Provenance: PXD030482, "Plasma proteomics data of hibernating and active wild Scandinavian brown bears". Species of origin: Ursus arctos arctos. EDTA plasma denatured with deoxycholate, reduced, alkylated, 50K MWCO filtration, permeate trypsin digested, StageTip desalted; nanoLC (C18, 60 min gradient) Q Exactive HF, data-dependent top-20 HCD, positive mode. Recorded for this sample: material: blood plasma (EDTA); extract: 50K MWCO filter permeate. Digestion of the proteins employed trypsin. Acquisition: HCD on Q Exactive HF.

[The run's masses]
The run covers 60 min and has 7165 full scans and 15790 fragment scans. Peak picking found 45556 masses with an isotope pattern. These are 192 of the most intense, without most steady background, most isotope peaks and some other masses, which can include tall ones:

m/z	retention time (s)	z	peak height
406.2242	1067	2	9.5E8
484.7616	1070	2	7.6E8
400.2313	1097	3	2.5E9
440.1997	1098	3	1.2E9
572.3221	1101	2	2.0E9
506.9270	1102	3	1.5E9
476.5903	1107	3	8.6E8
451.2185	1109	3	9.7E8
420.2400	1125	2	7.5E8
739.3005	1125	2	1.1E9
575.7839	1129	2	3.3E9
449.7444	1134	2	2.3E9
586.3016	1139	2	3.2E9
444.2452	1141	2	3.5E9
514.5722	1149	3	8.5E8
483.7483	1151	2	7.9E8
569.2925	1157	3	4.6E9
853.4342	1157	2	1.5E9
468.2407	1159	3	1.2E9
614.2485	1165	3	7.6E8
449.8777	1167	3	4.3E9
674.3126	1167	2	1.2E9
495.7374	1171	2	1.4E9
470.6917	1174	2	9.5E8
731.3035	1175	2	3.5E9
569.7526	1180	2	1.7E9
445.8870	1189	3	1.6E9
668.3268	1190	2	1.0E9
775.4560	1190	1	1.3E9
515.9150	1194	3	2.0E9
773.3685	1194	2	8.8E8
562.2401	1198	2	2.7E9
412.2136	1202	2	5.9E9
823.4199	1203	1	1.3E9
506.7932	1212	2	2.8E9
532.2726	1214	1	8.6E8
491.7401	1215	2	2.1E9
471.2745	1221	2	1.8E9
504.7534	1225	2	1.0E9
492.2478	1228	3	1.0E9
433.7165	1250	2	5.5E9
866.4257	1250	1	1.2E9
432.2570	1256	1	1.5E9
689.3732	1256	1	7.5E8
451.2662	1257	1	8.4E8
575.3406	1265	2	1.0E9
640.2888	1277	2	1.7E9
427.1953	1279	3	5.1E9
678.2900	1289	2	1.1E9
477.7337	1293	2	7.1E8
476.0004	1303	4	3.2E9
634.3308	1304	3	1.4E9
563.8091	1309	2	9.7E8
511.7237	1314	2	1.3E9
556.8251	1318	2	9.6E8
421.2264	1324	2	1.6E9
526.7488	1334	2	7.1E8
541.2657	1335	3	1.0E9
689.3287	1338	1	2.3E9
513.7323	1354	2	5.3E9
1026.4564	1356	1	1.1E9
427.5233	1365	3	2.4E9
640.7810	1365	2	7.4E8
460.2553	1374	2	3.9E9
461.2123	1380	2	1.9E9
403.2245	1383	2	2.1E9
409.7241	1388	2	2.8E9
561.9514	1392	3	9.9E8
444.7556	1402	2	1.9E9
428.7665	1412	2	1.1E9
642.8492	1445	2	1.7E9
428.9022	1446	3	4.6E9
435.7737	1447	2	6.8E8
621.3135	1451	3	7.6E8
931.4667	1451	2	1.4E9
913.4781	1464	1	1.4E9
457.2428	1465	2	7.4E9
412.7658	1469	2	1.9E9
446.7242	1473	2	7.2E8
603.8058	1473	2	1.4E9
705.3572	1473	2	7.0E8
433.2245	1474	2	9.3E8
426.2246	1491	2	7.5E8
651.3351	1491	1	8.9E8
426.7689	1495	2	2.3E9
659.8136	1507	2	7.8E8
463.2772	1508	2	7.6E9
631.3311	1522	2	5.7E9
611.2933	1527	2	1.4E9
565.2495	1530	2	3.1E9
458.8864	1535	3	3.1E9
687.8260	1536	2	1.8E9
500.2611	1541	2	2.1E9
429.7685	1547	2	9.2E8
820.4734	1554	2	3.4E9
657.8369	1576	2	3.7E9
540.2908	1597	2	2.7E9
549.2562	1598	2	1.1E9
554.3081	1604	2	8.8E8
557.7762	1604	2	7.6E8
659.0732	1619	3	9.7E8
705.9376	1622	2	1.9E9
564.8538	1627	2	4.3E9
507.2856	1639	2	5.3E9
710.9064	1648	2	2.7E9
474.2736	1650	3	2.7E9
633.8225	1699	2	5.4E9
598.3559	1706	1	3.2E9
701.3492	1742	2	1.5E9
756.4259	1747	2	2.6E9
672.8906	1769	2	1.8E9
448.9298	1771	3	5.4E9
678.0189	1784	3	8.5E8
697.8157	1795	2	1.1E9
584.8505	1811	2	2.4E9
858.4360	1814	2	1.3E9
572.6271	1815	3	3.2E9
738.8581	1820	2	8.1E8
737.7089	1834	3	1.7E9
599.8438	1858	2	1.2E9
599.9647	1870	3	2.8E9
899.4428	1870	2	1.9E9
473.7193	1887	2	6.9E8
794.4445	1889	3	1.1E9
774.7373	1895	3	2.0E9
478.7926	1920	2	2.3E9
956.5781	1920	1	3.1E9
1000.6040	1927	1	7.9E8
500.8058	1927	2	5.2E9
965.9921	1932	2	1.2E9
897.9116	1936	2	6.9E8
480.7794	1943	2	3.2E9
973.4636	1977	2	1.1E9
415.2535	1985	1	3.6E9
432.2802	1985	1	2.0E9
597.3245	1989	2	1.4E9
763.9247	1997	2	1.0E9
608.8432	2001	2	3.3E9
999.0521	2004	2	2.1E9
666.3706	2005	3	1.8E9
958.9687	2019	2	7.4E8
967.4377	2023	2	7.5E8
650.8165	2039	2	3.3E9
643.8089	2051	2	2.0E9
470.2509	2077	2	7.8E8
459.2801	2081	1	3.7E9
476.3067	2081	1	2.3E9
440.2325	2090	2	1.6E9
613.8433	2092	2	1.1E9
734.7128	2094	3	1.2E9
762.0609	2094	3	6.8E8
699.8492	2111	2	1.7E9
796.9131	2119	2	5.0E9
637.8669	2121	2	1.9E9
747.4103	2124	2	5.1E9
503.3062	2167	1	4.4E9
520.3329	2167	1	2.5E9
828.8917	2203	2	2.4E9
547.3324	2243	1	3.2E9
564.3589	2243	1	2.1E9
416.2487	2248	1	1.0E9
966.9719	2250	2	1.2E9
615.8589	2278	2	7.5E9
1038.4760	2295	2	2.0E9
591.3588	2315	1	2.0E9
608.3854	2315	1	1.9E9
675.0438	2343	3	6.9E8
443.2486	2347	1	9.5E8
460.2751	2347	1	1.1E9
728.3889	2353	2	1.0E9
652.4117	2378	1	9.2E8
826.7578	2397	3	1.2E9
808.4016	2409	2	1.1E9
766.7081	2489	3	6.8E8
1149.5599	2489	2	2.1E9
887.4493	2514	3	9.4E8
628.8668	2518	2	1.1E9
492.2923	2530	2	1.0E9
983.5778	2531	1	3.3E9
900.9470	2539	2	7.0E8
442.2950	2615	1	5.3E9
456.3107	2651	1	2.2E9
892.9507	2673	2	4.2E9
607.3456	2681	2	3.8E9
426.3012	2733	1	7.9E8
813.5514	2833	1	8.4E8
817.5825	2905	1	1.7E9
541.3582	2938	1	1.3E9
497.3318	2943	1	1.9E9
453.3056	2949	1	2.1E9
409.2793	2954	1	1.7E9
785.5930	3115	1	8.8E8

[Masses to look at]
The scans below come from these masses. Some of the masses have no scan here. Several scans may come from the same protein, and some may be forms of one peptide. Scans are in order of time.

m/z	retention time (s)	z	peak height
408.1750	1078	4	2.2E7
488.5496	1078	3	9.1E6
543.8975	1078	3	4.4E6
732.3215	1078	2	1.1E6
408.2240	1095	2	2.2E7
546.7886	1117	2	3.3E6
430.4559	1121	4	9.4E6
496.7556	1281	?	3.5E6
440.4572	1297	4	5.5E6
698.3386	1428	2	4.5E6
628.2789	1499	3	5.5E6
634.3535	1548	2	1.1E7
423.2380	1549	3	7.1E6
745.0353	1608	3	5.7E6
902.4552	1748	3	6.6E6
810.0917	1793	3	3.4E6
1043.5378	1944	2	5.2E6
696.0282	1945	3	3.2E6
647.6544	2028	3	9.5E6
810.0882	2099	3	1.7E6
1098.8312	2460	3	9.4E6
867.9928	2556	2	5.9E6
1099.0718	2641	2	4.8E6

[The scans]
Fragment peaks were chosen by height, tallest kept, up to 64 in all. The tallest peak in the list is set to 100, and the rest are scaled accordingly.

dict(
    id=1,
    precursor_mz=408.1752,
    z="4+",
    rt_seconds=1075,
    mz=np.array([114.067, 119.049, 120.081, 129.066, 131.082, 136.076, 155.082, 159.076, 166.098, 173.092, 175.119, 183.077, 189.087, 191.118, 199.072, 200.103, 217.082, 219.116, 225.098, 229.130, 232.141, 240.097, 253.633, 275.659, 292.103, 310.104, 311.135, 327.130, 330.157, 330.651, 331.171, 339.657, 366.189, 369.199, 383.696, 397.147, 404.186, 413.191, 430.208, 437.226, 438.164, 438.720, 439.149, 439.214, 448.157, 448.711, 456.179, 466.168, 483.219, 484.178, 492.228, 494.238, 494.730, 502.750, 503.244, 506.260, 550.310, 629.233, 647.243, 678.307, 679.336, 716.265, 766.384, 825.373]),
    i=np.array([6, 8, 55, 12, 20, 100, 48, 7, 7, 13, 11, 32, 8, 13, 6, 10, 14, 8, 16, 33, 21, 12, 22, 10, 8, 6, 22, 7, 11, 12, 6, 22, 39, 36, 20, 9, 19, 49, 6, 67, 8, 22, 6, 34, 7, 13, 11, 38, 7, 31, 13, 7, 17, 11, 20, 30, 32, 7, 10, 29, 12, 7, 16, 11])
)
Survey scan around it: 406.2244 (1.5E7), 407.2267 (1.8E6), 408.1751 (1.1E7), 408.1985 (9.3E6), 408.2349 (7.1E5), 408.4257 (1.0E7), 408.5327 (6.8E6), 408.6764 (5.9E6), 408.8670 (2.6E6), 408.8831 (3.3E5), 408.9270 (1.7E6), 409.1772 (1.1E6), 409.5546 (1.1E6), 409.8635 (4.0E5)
Proposed peptides:
  HSDGSYSAFGDHHGR: 99%
Peak labels: 120.081 [imm(F)], 131.082 [int SA-28], 136.076 [imm(Y)], 159.076 [int SA], 175.119 [y1], 225.098 [b2], 232.141 [y2], 253.633 [y4^2+], 330.651 [y6-18^2+], 339.657 [y6^2+], 369.199 [y3], 397.147 [b4], 404.186 [y7-18^2+], 413.191 [y7^2+], 448.711 [y8^2+], 466.168 [b5-18], 483.219 [y9-18^2+], 484.178 [b5], 492.228 [y9^2+], 506.260 [y4], 629.233 [b6-18], 647.243 [b6], 678.307 [y6], 716.265 [b7-18], 825.373 [y7]

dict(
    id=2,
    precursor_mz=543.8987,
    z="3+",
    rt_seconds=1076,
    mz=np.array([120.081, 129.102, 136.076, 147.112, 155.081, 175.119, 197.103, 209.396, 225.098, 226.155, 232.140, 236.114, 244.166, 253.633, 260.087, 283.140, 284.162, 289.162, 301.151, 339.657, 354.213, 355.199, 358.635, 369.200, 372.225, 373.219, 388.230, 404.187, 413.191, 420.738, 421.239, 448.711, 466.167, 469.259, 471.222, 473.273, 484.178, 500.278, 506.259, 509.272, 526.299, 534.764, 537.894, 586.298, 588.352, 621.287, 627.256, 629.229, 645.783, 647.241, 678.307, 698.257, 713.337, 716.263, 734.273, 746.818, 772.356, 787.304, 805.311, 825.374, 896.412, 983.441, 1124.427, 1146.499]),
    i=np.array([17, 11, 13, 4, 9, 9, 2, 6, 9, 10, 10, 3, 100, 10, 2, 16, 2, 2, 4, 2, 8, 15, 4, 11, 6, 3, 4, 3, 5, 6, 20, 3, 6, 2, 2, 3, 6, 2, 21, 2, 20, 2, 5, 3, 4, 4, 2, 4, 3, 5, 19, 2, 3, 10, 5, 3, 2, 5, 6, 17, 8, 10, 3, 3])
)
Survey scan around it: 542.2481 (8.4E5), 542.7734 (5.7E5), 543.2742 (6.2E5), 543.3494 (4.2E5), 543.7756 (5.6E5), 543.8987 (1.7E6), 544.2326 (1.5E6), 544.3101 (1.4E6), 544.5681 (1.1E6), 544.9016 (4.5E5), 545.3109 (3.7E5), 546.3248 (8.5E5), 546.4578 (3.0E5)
The same neutral mass as scan 1, at another charge and at about the same time. Shared peaks include that scan's y3, y4, y4^2+, y6, y6^2+, y7, y7^2+ and y8^2+.
Proposed peptides:
  HSDGSYSAFGDHHGR: 99%
Peak labels: 120.081 [imm(F)], 136.076 [imm(Y)], 175.119 [y1], 197.103 [a2], 225.098 [b2], 232.140 [y2], 253.633 [y4^2+], 260.087 [int SDG], 339.657 [y6^2+], 358.635 [b7-18^2+], 369.200 [y3], 404.187 [y7-18^2+], 413.191 [y7^2+], 448.711 [y8^2+], 466.167 [b5-18], 484.178 [b5], 506.259 [y4], 537.894 [prec-18^3+], 621.287 [y5], 629.229 [b6-18], 645.783 [y12^2+], 647.241 [b6], 678.307 [y6], 716.263 [b7-18], 734.273 [b7], 746.818 [y14^2+], 787.304 [b8-18], 805.311 [b8], 825.374 [y7], 896.412 [y8], 983.441 [y9], 1124.427 [b11], 1146.499 [y10]

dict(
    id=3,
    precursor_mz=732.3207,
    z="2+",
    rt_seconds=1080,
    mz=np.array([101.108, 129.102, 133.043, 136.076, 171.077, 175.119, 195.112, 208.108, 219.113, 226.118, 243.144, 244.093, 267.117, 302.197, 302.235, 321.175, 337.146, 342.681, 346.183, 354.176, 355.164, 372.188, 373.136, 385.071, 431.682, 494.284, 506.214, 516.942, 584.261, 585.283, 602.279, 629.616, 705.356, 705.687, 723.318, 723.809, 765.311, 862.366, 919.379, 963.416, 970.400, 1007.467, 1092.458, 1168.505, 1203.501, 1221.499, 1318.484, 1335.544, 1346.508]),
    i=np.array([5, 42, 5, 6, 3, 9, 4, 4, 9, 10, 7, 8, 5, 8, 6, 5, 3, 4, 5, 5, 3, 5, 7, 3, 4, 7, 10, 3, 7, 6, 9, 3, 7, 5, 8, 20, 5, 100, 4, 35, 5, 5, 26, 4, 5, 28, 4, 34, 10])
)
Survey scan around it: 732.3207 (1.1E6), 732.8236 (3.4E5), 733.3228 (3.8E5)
Proposed peptides:
  KNEETPC(+57.02)VC(+57.02)GNR: 99%
Peak labels: 101.108 [a1], 133.043 [imm(C(cam))], 175.119 [y1], 226.118 [b2-17], 243.144 [b2], 244.093 [int NE], 346.183 [y3], 354.176 [b3-18], 355.164 [b3-17], 372.188 [b3], 373.136 [int NEE], 431.682 [y7^2+], 506.214 [y4], 584.261 [b5-18], 602.279 [b5], 723.318 [prec-18^2+], 723.809 [prec-17^2+], 765.311 [y6], 862.366 [y7], 963.416 [y8], 1092.458 [y9], 1221.499 [y10], 1335.544 [y11]

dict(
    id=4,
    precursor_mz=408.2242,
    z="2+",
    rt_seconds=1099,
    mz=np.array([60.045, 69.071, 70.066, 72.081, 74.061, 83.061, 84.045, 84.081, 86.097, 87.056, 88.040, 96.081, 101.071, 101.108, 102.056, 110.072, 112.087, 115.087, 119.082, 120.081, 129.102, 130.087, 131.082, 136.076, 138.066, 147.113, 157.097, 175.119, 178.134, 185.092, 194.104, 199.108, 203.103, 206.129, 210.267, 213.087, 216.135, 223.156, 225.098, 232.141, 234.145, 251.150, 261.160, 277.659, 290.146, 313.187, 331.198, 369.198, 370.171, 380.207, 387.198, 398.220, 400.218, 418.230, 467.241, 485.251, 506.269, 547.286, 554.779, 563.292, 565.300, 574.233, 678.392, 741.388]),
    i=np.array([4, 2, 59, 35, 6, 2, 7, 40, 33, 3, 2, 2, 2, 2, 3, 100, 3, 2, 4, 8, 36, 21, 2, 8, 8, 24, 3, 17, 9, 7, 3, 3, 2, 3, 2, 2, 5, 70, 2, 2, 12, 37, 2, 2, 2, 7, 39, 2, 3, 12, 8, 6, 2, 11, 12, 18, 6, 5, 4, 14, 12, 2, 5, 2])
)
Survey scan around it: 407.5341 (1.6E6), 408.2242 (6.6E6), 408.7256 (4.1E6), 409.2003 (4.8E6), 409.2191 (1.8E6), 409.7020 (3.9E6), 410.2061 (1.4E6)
Proposed peptides:
  HIFSPSK: 99%
Peak labels: 60.045 [imm(S)], 70.066 [imm(P)], 84.081 [imm(K-17)], 86.097 [imm(L/I)], 101.108 [imm(K)], 110.072 [imm(H)], 120.081 [imm(F)], 129.102 [y1-18], 130.087 [y1-17], 147.113 [y1], 157.097 [int SP-28], 185.092 [int SP], 216.135 [y2-18], 223.156 [a2], 234.145 [y2], 251.150 [b2], 261.160 [int IF], 313.187 [y3-18], 331.198 [y3], 380.207 [b3-18], 398.220 [b3], 400.218 [y4-18], 418.230 [y4], 467.241 [b4-18], 485.251 [b4], 547.286 [y5-18], 565.300 [y5]

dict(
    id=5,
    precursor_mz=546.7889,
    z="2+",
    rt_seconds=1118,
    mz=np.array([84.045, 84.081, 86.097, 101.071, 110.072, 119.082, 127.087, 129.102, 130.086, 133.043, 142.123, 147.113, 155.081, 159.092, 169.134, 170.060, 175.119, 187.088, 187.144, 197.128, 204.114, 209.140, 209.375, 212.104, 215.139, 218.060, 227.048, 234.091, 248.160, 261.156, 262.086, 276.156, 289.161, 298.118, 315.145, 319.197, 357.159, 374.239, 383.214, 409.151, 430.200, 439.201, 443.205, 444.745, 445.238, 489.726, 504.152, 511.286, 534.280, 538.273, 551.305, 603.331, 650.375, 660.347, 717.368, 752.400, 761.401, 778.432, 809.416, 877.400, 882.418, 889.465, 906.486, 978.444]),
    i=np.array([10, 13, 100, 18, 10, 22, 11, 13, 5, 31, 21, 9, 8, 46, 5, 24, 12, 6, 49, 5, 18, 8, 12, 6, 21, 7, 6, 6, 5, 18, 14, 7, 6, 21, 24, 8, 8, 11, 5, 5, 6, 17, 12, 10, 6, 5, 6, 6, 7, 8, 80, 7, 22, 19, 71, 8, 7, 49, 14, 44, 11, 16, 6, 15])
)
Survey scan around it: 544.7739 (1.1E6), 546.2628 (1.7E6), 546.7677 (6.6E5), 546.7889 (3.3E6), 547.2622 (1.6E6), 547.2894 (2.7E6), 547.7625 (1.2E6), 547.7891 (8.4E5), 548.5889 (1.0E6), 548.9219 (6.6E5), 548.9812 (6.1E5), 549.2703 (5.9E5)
Proposed peptides:
  WQQVPAHAR: 99%
Peak labels: 84.045 [imm(Q-17)], 101.071 [imm(Q)], 110.072 [imm(H)], 159.092 [imm(W)], 175.119 [y1], 276.156 [y5^2+], 298.118 [b2-17], 315.145 [b2], 383.214 [y3], 443.205 [b3], 445.238 [y8-17^2+], 534.280 [y5-17], 538.273 [prec-17^2+], 551.305 [y5], 650.375 [y6], 761.401 [y7-17], 778.432 [y7], 889.465 [y8-17], 906.486 [y8]

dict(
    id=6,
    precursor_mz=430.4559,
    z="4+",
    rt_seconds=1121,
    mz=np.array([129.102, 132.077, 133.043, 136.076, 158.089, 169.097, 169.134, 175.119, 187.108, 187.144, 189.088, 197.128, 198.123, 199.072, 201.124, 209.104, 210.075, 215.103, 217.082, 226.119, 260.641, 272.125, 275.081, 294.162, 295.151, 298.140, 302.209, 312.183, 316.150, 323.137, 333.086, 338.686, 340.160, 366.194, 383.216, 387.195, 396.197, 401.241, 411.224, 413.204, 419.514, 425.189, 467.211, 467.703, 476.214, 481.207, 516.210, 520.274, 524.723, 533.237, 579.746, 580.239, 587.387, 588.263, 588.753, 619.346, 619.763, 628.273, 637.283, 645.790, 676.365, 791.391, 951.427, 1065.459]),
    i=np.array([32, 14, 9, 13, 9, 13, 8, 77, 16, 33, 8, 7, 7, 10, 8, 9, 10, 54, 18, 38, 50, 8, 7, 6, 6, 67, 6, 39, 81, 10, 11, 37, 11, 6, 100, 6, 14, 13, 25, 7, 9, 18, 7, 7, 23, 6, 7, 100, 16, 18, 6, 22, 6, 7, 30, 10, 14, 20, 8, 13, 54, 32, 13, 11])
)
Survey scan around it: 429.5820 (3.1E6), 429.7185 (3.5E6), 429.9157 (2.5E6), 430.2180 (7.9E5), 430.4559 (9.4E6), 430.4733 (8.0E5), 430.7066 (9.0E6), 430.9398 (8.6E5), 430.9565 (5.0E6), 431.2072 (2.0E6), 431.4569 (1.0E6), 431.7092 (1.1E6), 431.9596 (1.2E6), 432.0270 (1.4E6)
Proposed peptides:
  VDTLPQNC(+57.02)DGVHAHR: 99%
Peak labels: 133.043 [imm(C(cam))], 175.119 [y1], 187.108 [a2], 189.088 [int DT-28], 198.123 [int PQ-28], 199.072 [int DT-18], 209.104 [int HA], 215.103 [b2], 217.082 [int DT], 226.119 [int PQ], 260.641 [y4^2+], 272.125 [int DGV], 275.081 [int NC(+57.02)], 295.151 [y2-17], 298.140 [b3-18], 316.150 [b3], 333.086 [int C(+57.02)DG], 338.686 [y6^2+], 340.160 [int PQN], 383.216 [y3], 387.195 [y7-18^2+], 396.197 [y7^2+], 411.224 [b4-18], 467.211 [y8-18^2+], 467.703 [y8-17^2+], 476.214 [y8^2+], 520.274 [y4], 524.723 [y9-17^2+], 533.237 [y9^2+], 588.263 [y10-18^2+], 588.753 [y10-17^2+], 619.346 [y5], 637.283 [y11-17^2+], 645.790 [y11^2+], 676.365 [y6], 791.391 [y7], 951.427 [y8], 1065.459 [y9]

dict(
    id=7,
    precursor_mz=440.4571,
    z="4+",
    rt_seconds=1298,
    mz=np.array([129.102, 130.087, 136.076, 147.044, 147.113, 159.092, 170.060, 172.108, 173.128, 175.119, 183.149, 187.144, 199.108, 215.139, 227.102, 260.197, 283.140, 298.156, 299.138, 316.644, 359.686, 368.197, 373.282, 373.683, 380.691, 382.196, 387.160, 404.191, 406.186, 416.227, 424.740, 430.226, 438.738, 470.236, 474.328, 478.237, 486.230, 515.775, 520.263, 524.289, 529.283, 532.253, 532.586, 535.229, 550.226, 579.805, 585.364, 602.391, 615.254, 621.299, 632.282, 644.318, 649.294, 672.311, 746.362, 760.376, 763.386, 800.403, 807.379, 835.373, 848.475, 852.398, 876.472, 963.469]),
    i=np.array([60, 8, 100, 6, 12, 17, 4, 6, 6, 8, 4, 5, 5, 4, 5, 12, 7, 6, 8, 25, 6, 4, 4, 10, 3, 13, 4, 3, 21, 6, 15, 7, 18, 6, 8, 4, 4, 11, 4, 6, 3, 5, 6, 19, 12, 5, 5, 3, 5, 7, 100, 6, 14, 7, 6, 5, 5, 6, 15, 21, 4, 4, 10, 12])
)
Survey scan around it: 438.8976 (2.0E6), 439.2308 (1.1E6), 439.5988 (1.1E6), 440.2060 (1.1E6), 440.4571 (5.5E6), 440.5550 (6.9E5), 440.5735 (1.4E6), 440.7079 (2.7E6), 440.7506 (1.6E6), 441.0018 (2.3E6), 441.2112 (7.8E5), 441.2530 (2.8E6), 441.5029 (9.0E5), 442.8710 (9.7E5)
Proposed peptides:
  YYDRDVWKPEAC(+57.02)R via the M+1 peak: 99%
Peak labels: 136.076 [imm(Y)], 159.092 [imm(W)], 175.119 [y1], 199.108 [int PE-28], 227.102 [int PE], 299.138 [a2], 316.644 [y5^2+], 380.691 [y6^2+], 387.160 [int DRD], 406.186 [y3], 486.230 [int DRDV], 532.253 [y12^3+], 532.586 [y12^3+ isotope], 535.229 [y4], 550.226 [int YDRD], 615.254 [y5-17], 632.282 [y5], 760.376 [y6]

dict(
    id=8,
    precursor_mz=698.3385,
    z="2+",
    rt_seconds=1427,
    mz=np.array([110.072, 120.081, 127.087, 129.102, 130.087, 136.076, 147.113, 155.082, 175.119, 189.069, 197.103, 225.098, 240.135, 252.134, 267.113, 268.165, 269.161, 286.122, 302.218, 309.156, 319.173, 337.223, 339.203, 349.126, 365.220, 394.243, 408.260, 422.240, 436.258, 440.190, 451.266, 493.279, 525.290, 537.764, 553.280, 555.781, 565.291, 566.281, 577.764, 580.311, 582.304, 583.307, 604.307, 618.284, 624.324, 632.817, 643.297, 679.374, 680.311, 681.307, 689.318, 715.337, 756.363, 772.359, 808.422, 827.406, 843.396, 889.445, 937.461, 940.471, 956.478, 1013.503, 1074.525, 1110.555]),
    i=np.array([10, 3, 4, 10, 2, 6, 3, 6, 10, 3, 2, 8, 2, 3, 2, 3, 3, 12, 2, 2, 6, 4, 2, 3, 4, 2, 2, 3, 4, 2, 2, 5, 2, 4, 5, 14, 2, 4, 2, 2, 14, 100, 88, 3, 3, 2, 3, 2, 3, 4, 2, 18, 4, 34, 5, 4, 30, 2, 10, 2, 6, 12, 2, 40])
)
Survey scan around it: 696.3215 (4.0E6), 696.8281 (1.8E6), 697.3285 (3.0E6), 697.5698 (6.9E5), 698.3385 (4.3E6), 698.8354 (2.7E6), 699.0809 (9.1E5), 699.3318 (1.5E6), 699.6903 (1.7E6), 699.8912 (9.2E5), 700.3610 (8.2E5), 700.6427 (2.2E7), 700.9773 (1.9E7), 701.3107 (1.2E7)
Proposed peptides:
  MGPPGLAGPP(+15.99)GESGR: 55%
Peak labels: 127.087 [int GP-28], 155.082 [int GP], 175.119 [y1], 189.069 [b2], 252.134 [int GPP], 268.165 [int PGL], 286.122 [b3], 309.156 [int GPPG], 319.173 [y3], 339.203 [int PGLA], 365.220 [int PPGL], 436.258 [int PPGLA], 493.279 [int PPGLAG], 553.280 [b6], 555.781 [y12^2+], 604.307 [y13^2+], 618.284 [y6], 624.324 [b7], 632.817 [y14^2+], 715.337 [y7], 772.359 [y8], 843.396 [y9], 956.478 [y10], 1013.503 [y11], 1110.555 [y12]

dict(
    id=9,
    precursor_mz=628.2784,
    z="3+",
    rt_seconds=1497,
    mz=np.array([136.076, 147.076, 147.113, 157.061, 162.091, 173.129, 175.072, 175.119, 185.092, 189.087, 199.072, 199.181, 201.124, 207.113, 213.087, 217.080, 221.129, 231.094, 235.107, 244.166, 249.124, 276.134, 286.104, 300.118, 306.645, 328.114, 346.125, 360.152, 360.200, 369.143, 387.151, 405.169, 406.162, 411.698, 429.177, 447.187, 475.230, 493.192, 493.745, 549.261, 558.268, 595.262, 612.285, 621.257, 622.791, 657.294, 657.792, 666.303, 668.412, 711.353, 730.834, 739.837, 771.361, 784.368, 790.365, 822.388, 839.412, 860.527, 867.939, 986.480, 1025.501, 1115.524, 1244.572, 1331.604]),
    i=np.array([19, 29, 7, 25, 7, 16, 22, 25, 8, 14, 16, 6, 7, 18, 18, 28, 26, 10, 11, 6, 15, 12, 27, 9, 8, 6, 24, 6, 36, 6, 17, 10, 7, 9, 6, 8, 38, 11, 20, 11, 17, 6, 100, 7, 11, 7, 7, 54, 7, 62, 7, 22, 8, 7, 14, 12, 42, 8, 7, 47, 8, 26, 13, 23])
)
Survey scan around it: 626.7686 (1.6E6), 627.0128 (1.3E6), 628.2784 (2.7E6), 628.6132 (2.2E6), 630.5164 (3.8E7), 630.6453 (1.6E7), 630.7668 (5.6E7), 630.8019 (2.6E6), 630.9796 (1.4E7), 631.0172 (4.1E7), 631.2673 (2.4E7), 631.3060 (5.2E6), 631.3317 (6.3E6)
Proposed peptides:
  SSETFSEEFQVHDANR: 99%
Peak labels: 147.076 [a2], 157.061 [b2-18], 175.072 [b2], 175.119 [y1], 189.087 [int SE-28], 199.072 [int SE-18], 207.113 [int FS-28], 217.080 [int SE], 221.129 [int TF-28], 235.107 [int FS], 249.124 [int TF], 276.134 [int FQ], 286.104 [b3-18], 306.645 [y5^2+], 328.114 [int SEE-18], 346.125 [int SEE], 360.200 [y3], 387.151 [b4-18], 406.162 [int EEF], 411.698 [y7-17^2+], 475.230 [y4], 493.192 [int FSEE], 493.745 [y8^2+], 549.261 [y9-18^2+], 558.268 [y9^2+], 595.262 [y5-17], 612.285 [y5], 621.257 [b6-18], 622.791 [y10^2+], 657.294 [y11-18^2+], 657.792 [y11-17^2+], 666.303 [y11^2+], 711.353 [y6], 730.834 [y12-18^2+], 739.837 [y12^2+], 790.365 [y13^2+], 822.388 [y7-17], 839.412 [y7], 986.480 [y8], 1115.524 [y9], 1244.572 [y10], 1331.604 [y11]

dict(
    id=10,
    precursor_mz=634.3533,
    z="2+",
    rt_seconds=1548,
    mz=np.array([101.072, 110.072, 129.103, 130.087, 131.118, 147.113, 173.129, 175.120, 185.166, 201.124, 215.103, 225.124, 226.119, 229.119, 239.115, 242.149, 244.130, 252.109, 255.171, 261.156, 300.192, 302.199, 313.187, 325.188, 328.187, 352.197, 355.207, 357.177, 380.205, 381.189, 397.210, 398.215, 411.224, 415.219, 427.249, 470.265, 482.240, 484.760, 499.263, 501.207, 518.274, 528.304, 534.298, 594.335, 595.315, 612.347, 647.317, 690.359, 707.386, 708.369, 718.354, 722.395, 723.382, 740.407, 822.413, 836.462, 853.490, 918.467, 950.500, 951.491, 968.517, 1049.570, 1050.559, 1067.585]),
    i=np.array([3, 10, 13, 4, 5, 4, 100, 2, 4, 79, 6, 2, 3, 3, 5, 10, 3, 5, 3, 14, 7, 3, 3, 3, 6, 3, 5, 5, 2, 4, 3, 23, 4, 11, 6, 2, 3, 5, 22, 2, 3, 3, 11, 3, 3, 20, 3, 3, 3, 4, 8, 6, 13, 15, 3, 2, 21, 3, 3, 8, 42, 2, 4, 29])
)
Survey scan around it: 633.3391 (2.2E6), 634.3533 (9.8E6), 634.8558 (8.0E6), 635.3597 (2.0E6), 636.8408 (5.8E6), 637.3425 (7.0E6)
Proposed peptides:
  SLVDLQLTHNK: 99%
Peak labels: 101.072 [imm(Q)], 110.072 [imm(H)], 129.103 [y1-18], 130.087 [y1-17], 147.113 [y1], 173.129 [a2], 201.124 [b2], 215.103 [int VD], 229.119 [int DL], 239.115 [int TH], 244.130 [y2-17], 252.109 [int HN], 261.156 [y2], 300.192 [b3], 328.187 [int LVD], 352.197 [int LTH], 357.177 [int DLQ], 380.205 [y3-18], 381.189 [y3-17], 397.210 [b4-18], 398.215 [y3], 415.219 [b4], 427.249 [y7^2+], 470.265 [int DLQL], 482.240 [y4-17], 484.760 [y8^2+], 499.263 [y4], 528.304 [b5], 534.298 [y9^2+], 594.335 [y5-18], 595.315 [y5-17], 612.347 [y5], 722.395 [y6-18], 723.382 [y6-17], 740.407 [y6], 836.462 [y7-17], 853.490 [y7], 950.500 [y8-18], 951.491 [y8-17], 968.517 [y8], 1049.570 [y9-18], 1050.559 [y9-17], 1067.585 [y9]
Another precursor seems to contribute: LQALKEDGGASLAEYHAK, 3+, precursor 634.33. Ions: 242.149 [b2], 313.187 [b3], 355.207 [y3], 518.274 [y4], 647.317 [y5], 718.354 [y6], 918.467 [y8]

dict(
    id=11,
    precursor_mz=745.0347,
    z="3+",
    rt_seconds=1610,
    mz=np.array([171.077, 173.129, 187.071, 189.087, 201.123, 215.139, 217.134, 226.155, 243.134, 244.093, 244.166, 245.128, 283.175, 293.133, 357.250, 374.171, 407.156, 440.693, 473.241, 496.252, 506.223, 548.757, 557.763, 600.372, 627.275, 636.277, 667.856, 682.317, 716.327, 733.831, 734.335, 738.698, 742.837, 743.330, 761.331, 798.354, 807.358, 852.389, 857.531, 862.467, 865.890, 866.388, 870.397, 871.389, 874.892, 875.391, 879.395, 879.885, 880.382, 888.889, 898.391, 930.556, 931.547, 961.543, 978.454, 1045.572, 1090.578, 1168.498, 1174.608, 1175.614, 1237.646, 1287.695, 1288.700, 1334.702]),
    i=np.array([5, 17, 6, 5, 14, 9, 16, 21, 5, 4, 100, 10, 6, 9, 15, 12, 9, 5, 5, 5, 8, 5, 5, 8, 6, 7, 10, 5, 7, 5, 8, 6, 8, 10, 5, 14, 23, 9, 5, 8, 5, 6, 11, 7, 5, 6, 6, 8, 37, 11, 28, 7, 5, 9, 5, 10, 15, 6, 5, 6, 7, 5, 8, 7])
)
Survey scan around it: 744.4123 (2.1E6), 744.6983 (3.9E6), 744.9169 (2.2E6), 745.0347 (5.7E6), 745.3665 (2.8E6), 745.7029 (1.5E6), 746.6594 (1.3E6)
Proposed peptides:
  ESGEKTEHPFEVNEYVLPK via the M+1 peak: 99%
Peak labels: 187.071 [int GE], 189.087 [a2], 217.134 [int PF-28], 226.155 [y2-18], 244.093 [int NE], 244.166 [y2], 245.128 [int PF], 357.250 [y3], 374.171 [int PFE], 407.156 [int NEY], 440.693 [b8-18^2+], 473.241 [int PFEV], 496.252 [int KTEH], 506.223 [int VNEY], 627.275 [b11-18^2+], 636.277 [b11^2+], 667.856 [y11^2+], 716.327 [int PFEVNE], 733.831 [b13-18^2+], 734.335 [b13-18^2+ isotope], 738.698 [prec-18^3+], 742.837 [b13^2+], 761.331 [b7], 798.354 [b14-18^2+], 807.358 [b14^2+], 862.467 [y7], 870.397 [a8], 879.885 [b15-18^2+], 880.382 [b8-18], 888.889 [b15^2+], 898.391 [b8], 961.543 [y8], 1090.578 [y9], 1237.646 [y10], 1334.702 [y11]

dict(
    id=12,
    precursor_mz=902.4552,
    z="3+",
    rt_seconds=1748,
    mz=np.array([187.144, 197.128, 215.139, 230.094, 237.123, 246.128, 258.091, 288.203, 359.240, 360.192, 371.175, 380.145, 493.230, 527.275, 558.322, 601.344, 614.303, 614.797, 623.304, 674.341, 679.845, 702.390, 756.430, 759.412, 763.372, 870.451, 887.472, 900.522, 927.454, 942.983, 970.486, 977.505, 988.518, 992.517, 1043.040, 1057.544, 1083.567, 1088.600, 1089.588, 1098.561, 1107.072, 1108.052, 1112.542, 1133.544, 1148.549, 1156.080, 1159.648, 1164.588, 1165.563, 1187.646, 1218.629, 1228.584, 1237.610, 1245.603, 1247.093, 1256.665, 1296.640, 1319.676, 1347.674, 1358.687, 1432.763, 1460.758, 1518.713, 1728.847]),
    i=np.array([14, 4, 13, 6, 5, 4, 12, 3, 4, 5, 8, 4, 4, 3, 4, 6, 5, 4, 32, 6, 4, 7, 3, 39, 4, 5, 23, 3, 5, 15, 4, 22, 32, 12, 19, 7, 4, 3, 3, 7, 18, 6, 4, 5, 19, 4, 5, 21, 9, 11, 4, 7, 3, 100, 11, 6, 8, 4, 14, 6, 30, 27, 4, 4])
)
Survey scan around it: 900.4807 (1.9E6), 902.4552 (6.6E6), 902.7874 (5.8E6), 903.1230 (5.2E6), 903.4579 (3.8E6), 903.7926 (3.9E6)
Proposed peptides:
  LTYDQTVRPIC(+57.02)LPC(+57.02)TQGTNQALR: 99%
Peak labels: 187.144 [a2], 197.128 [b2-18], 215.139 [b2], 258.091 [int PC(+57.02)], 288.203 [y2], 359.240 [y3], 360.192 [b3-18], 371.175 [int PIC(+57.02)], 380.145 [int TYD], 493.230 [b4], 527.275 [int RPIC(+57.02)], 601.344 [y5], 614.303 [y11-18^2+], 614.797 [y11-17^2+], 623.304 [y11^2+], 674.341 [b11^2+], 679.845 [y12^2+], 702.390 [y6], 759.412 [y7], 870.451 [y8-17], 887.472 [y8], 942.983 [y16^2+], 977.505 [b8], 988.518 [y9], 992.517 [y17^2+], 1043.040 [y18^2+], 1098.561 [y19-17^2+], 1107.072 [y19^2+], 1148.549 [y10], 1159.648 [a10], 1164.588 [y20^2+], 1187.646 [b10], 1228.584 [y11-17], 1237.610 [y21-17^2+], 1245.603 [y11], 1296.640 [y22^2+], 1319.676 [a11], 1347.674 [b11], 1358.687 [y12], 1432.763 [a12], 1460.758 [b12], 1518.713 [y13], 1728.847 [y15]

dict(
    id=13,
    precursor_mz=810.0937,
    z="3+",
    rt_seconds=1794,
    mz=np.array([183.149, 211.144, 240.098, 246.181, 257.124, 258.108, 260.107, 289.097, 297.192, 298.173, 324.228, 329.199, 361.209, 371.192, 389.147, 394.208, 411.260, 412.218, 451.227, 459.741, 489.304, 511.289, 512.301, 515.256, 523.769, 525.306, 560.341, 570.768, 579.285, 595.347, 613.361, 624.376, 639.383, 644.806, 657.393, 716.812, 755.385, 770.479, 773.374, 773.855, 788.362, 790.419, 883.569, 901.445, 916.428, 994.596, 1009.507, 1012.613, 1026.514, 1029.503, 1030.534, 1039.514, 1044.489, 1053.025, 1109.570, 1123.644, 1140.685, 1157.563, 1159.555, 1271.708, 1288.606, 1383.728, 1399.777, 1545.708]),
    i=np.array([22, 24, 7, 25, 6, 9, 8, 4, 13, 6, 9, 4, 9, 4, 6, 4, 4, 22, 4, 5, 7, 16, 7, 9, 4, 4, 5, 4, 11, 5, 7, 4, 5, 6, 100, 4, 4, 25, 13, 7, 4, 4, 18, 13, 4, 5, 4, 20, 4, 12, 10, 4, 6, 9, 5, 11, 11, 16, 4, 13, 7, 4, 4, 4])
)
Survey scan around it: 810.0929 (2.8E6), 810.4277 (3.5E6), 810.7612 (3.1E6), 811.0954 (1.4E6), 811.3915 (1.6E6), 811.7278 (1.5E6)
Proposed peptides:
  LPLSTTC(+57.02)QQQMQELLPAKDVK: 75%
  PLLSTTC(+57.02)QQQMQELLPAKDVK: 25%
These differ by one swap of neighbours.
Peak labels, assuming the first: 183.149 [a2], 211.144 [b2], 240.098 [int QE-18], 246.181 [y2], 257.124 [int QQ], 258.108 [int QE], 260.107 [int QM], 289.097 [int C(+57.02)Q], 297.192 [int PAK], 324.228 [b3], 329.199 [y6^2+], 361.209 [y3], 371.192 [int QEL], 389.147 [int MQE], 411.260 [b4], 412.218 [int PAKD], 489.304 [y4], 511.289 [int PAKDV], 560.341 [y5], 595.347 [b6-18], 613.361 [b6], 639.383 [y6-18], 657.393 [y6], 770.479 [y7], 883.569 [y8], 901.445 [b8], 994.596 [y9-18], 1009.507 [y17^2+], 1012.613 [y9], 1029.503 [b9], 1053.025 [y18^2+], 1109.570 [y19^2+], 1123.644 [y10-17], 1157.563 [b10], 1271.708 [y11], 1288.606 [b11], 1545.708 [b13]

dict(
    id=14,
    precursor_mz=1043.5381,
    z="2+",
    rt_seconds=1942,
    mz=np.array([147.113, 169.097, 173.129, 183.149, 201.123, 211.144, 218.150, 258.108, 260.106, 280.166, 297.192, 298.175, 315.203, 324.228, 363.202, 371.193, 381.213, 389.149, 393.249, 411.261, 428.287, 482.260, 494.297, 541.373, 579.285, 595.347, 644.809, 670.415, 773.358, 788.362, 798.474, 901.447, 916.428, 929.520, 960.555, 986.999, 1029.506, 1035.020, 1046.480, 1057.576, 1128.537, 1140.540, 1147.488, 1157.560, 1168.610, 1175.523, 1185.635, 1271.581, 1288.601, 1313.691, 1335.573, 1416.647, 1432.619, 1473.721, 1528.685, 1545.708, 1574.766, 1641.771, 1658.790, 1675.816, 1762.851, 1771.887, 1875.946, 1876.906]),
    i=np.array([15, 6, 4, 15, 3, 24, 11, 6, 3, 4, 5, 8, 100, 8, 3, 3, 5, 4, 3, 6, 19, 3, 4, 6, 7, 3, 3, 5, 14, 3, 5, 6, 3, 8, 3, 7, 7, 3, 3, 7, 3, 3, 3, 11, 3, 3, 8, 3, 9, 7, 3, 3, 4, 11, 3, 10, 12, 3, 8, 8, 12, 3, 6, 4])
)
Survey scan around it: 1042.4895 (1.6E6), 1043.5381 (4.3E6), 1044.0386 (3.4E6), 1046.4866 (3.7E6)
Proposed peptides:
  LPLSTTC(+57.02)QQQMQELLPAK: 99%
Peak labels: 147.113 [y1], 169.097 [int PA], 183.149 [a2], 201.123 [y2-17], 211.144 [b2], 218.150 [y2], 258.108 [int QE], 260.106 [int QM], 297.192 [y3-18], 298.175 [y3-17], 315.203 [y3], 324.228 [b3], 371.193 [int QEL], 389.149 [int MQE], 393.249 [b4-18], 411.261 [b4], 428.287 [y4], 494.297 [b5-18], 541.373 [y5], 595.347 [b6-18], 670.415 [y6], 798.474 [y7], 901.447 [b8], 929.520 [y8], 986.999 [y17^2+], 1029.506 [b9], 1035.020 [prec-17^2+], 1057.576 [y9], 1140.540 [b10-17], 1157.560 [b10], 1168.610 [y10-17], 1185.635 [y10], 1271.581 [b11-17], 1288.601 [b11], 1313.691 [y11], 1473.721 [y12], 1528.685 [b13-17], 1545.708 [b13], 1574.766 [y13], 1641.771 [b14-17], 1658.790 [b14], 1675.816 [y14], 1762.851 [y15], 1771.887 [b15], 1875.946 [y16]

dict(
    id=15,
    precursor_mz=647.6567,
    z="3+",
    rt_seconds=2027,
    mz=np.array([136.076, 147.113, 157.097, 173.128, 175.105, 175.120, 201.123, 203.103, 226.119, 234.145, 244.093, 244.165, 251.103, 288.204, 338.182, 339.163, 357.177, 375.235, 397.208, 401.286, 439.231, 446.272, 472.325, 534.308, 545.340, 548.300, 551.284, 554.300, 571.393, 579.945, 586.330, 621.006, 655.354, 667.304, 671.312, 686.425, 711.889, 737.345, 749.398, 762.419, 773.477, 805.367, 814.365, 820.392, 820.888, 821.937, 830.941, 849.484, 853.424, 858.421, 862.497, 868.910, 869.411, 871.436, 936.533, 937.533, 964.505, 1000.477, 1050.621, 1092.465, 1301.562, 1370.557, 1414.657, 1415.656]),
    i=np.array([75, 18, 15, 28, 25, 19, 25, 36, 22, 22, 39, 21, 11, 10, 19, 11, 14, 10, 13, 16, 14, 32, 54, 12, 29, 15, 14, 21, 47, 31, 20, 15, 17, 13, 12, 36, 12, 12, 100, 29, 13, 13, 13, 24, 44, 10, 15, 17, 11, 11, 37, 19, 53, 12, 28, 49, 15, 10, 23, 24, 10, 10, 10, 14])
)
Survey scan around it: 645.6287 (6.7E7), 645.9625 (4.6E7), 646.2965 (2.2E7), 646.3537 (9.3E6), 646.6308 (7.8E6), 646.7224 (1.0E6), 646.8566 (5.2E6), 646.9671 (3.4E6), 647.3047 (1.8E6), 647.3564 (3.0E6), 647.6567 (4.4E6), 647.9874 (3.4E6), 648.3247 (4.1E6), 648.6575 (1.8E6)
Proposed peptides:
  TEGIHEFYDYDVALIR: 90%
Peak labels: 136.076 [imm(Y)], 175.120 [y1], 203.103 [a2], 288.204 [y2], 401.286 [y3], 472.325 [y4], 571.393 [y5], 667.304 [b6], 686.425 [y6], 814.365 [b7], 849.484 [y7], 964.505 [y8], 1092.465 [b9], 1370.557 [b11]

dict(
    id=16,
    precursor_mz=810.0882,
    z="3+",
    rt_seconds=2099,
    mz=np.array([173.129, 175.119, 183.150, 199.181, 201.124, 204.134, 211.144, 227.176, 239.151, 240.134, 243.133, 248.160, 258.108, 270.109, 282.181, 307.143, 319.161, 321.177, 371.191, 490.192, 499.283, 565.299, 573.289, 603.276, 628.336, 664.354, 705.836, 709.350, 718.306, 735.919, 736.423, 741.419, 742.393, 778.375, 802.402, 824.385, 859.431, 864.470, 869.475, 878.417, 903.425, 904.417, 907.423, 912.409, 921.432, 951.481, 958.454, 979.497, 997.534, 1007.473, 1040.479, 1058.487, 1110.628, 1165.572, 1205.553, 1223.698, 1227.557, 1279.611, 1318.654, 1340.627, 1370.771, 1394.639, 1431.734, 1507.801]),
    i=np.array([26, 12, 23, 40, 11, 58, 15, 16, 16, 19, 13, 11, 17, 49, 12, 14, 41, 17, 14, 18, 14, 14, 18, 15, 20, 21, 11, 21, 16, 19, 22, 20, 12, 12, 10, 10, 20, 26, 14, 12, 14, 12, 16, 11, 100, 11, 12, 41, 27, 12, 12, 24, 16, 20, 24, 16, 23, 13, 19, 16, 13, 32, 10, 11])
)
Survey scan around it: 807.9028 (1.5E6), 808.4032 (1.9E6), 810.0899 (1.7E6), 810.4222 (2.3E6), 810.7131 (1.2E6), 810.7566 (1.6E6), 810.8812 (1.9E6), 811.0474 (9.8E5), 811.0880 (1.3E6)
Proposed peptides:
  KQELEIQQILFHPDYNIN(+0.98)GK: 99%
Peak labels: 199.181 [int IL-28], 204.134 [y2], 227.176 [int IL], 239.151 [b2-18], 240.134 [b2-17], 243.133 [int EL], 258.108 [int QE], 319.161 [y3], 371.191 [int QEL], 490.192 [int PDYN], 499.283 [b4], 603.276 [y10^2+], 628.336 [b5], 709.350 [y6], 718.306 [int PDYNIN(+0.98)], 741.419 [b6], 824.385 [y7], 869.475 [b7], 903.425 [y8-18], 904.417 [y8-17], 921.432 [y8], 997.534 [b8], 1040.479 [y9-18], 1058.487 [y9], 1110.628 [b9], 1205.553 [y10], 1223.698 [b10], 1318.654 [y11], 1370.771 [b11], 1431.734 [y12], 1507.801 [b12]

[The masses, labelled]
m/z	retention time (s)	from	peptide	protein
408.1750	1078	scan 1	HSDGSYSAFGDHHGR	Pregnancy zone protein-like (A0A8M1H324)
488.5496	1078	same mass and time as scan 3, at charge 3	KNEETPC(+57.02)VC(+57.02)GNR	Pregnancy zone protein-like (A0A8M1H324)
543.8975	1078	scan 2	HSDGSYSAFGDHHGR	Pregnancy zone protein-like (A0A8M1H324)
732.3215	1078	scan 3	KNEETPC(+57.02)VC(+57.02)GNR	Pregnancy zone protein-like (A0A8M1H324)
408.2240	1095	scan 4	HIFSPSK	Pregnancy zone protein-like (A0A8M1H324)
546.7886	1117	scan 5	WQQVPAHAR	CFB
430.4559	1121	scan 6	VDTLPQNC(+57.02)DGVHAHR	Pregnancy zone protein-like (A0A8M1H324)
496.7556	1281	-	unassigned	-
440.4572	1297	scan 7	YYDRDVWKPEAC(+57.02)R via the M+1 peak	COL1A1
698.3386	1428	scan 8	MGPPGLAGPP(+15.99)GESGR (uncertain)	COL1A1, if the peptide is right
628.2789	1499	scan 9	SSETFSEEFQVHDANR	Pregnancy zone protein-like (A0A8M1H324)
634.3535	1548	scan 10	SLVDLQLTHNK	LUM
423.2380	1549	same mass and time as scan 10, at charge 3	SLVDLQLTHNK	LUM
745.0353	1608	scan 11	ESGEKTEHPFEVNEYVLPK via the M+1 peak	Pregnancy zone protein-like (A0A8M1H324)
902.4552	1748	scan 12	LTYDQTVRPIC(+57.02)LPC(+57.02)TQGTNQALR	CFB
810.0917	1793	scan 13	LPLSTTC(+57.02)QQQMQELLPAKDVK (uncertain)	CFB, if the peptide is right
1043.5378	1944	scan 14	LPLSTTC(+57.02)QQQMQELLPAK	CFB
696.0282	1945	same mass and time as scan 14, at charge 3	LPLSTTC(+57.02)QQQMQELLPAK	CFB
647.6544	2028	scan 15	TEGIHEFYDYDVALIR	CFB
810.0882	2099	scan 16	KQELEIQQILFHPDYNIN(+0.98)GK	CFB
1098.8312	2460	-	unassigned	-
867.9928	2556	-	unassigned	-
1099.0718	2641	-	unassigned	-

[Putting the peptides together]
- Scans 1, 2, 3, 4, 6, 9 and 11: 6 peptides of Pregnancy zone protein-like (LOC103669182, A0A8M1H324, Ursus maritimus). These scans cover residues 207-225, 448-454, 843-854, 1022-1036, 1283-1298 and 1347-1361 of its 1478 residues.
- Scans 5, 12, 14, 15 and 16: 5 peptides of Complement factor B (CFB, A0A452SH51, Ursus americanus). These scans cover residues 545-564, 566-581, 586-626 and 735-743 of its 768 residues. Scan 13 may belong here too.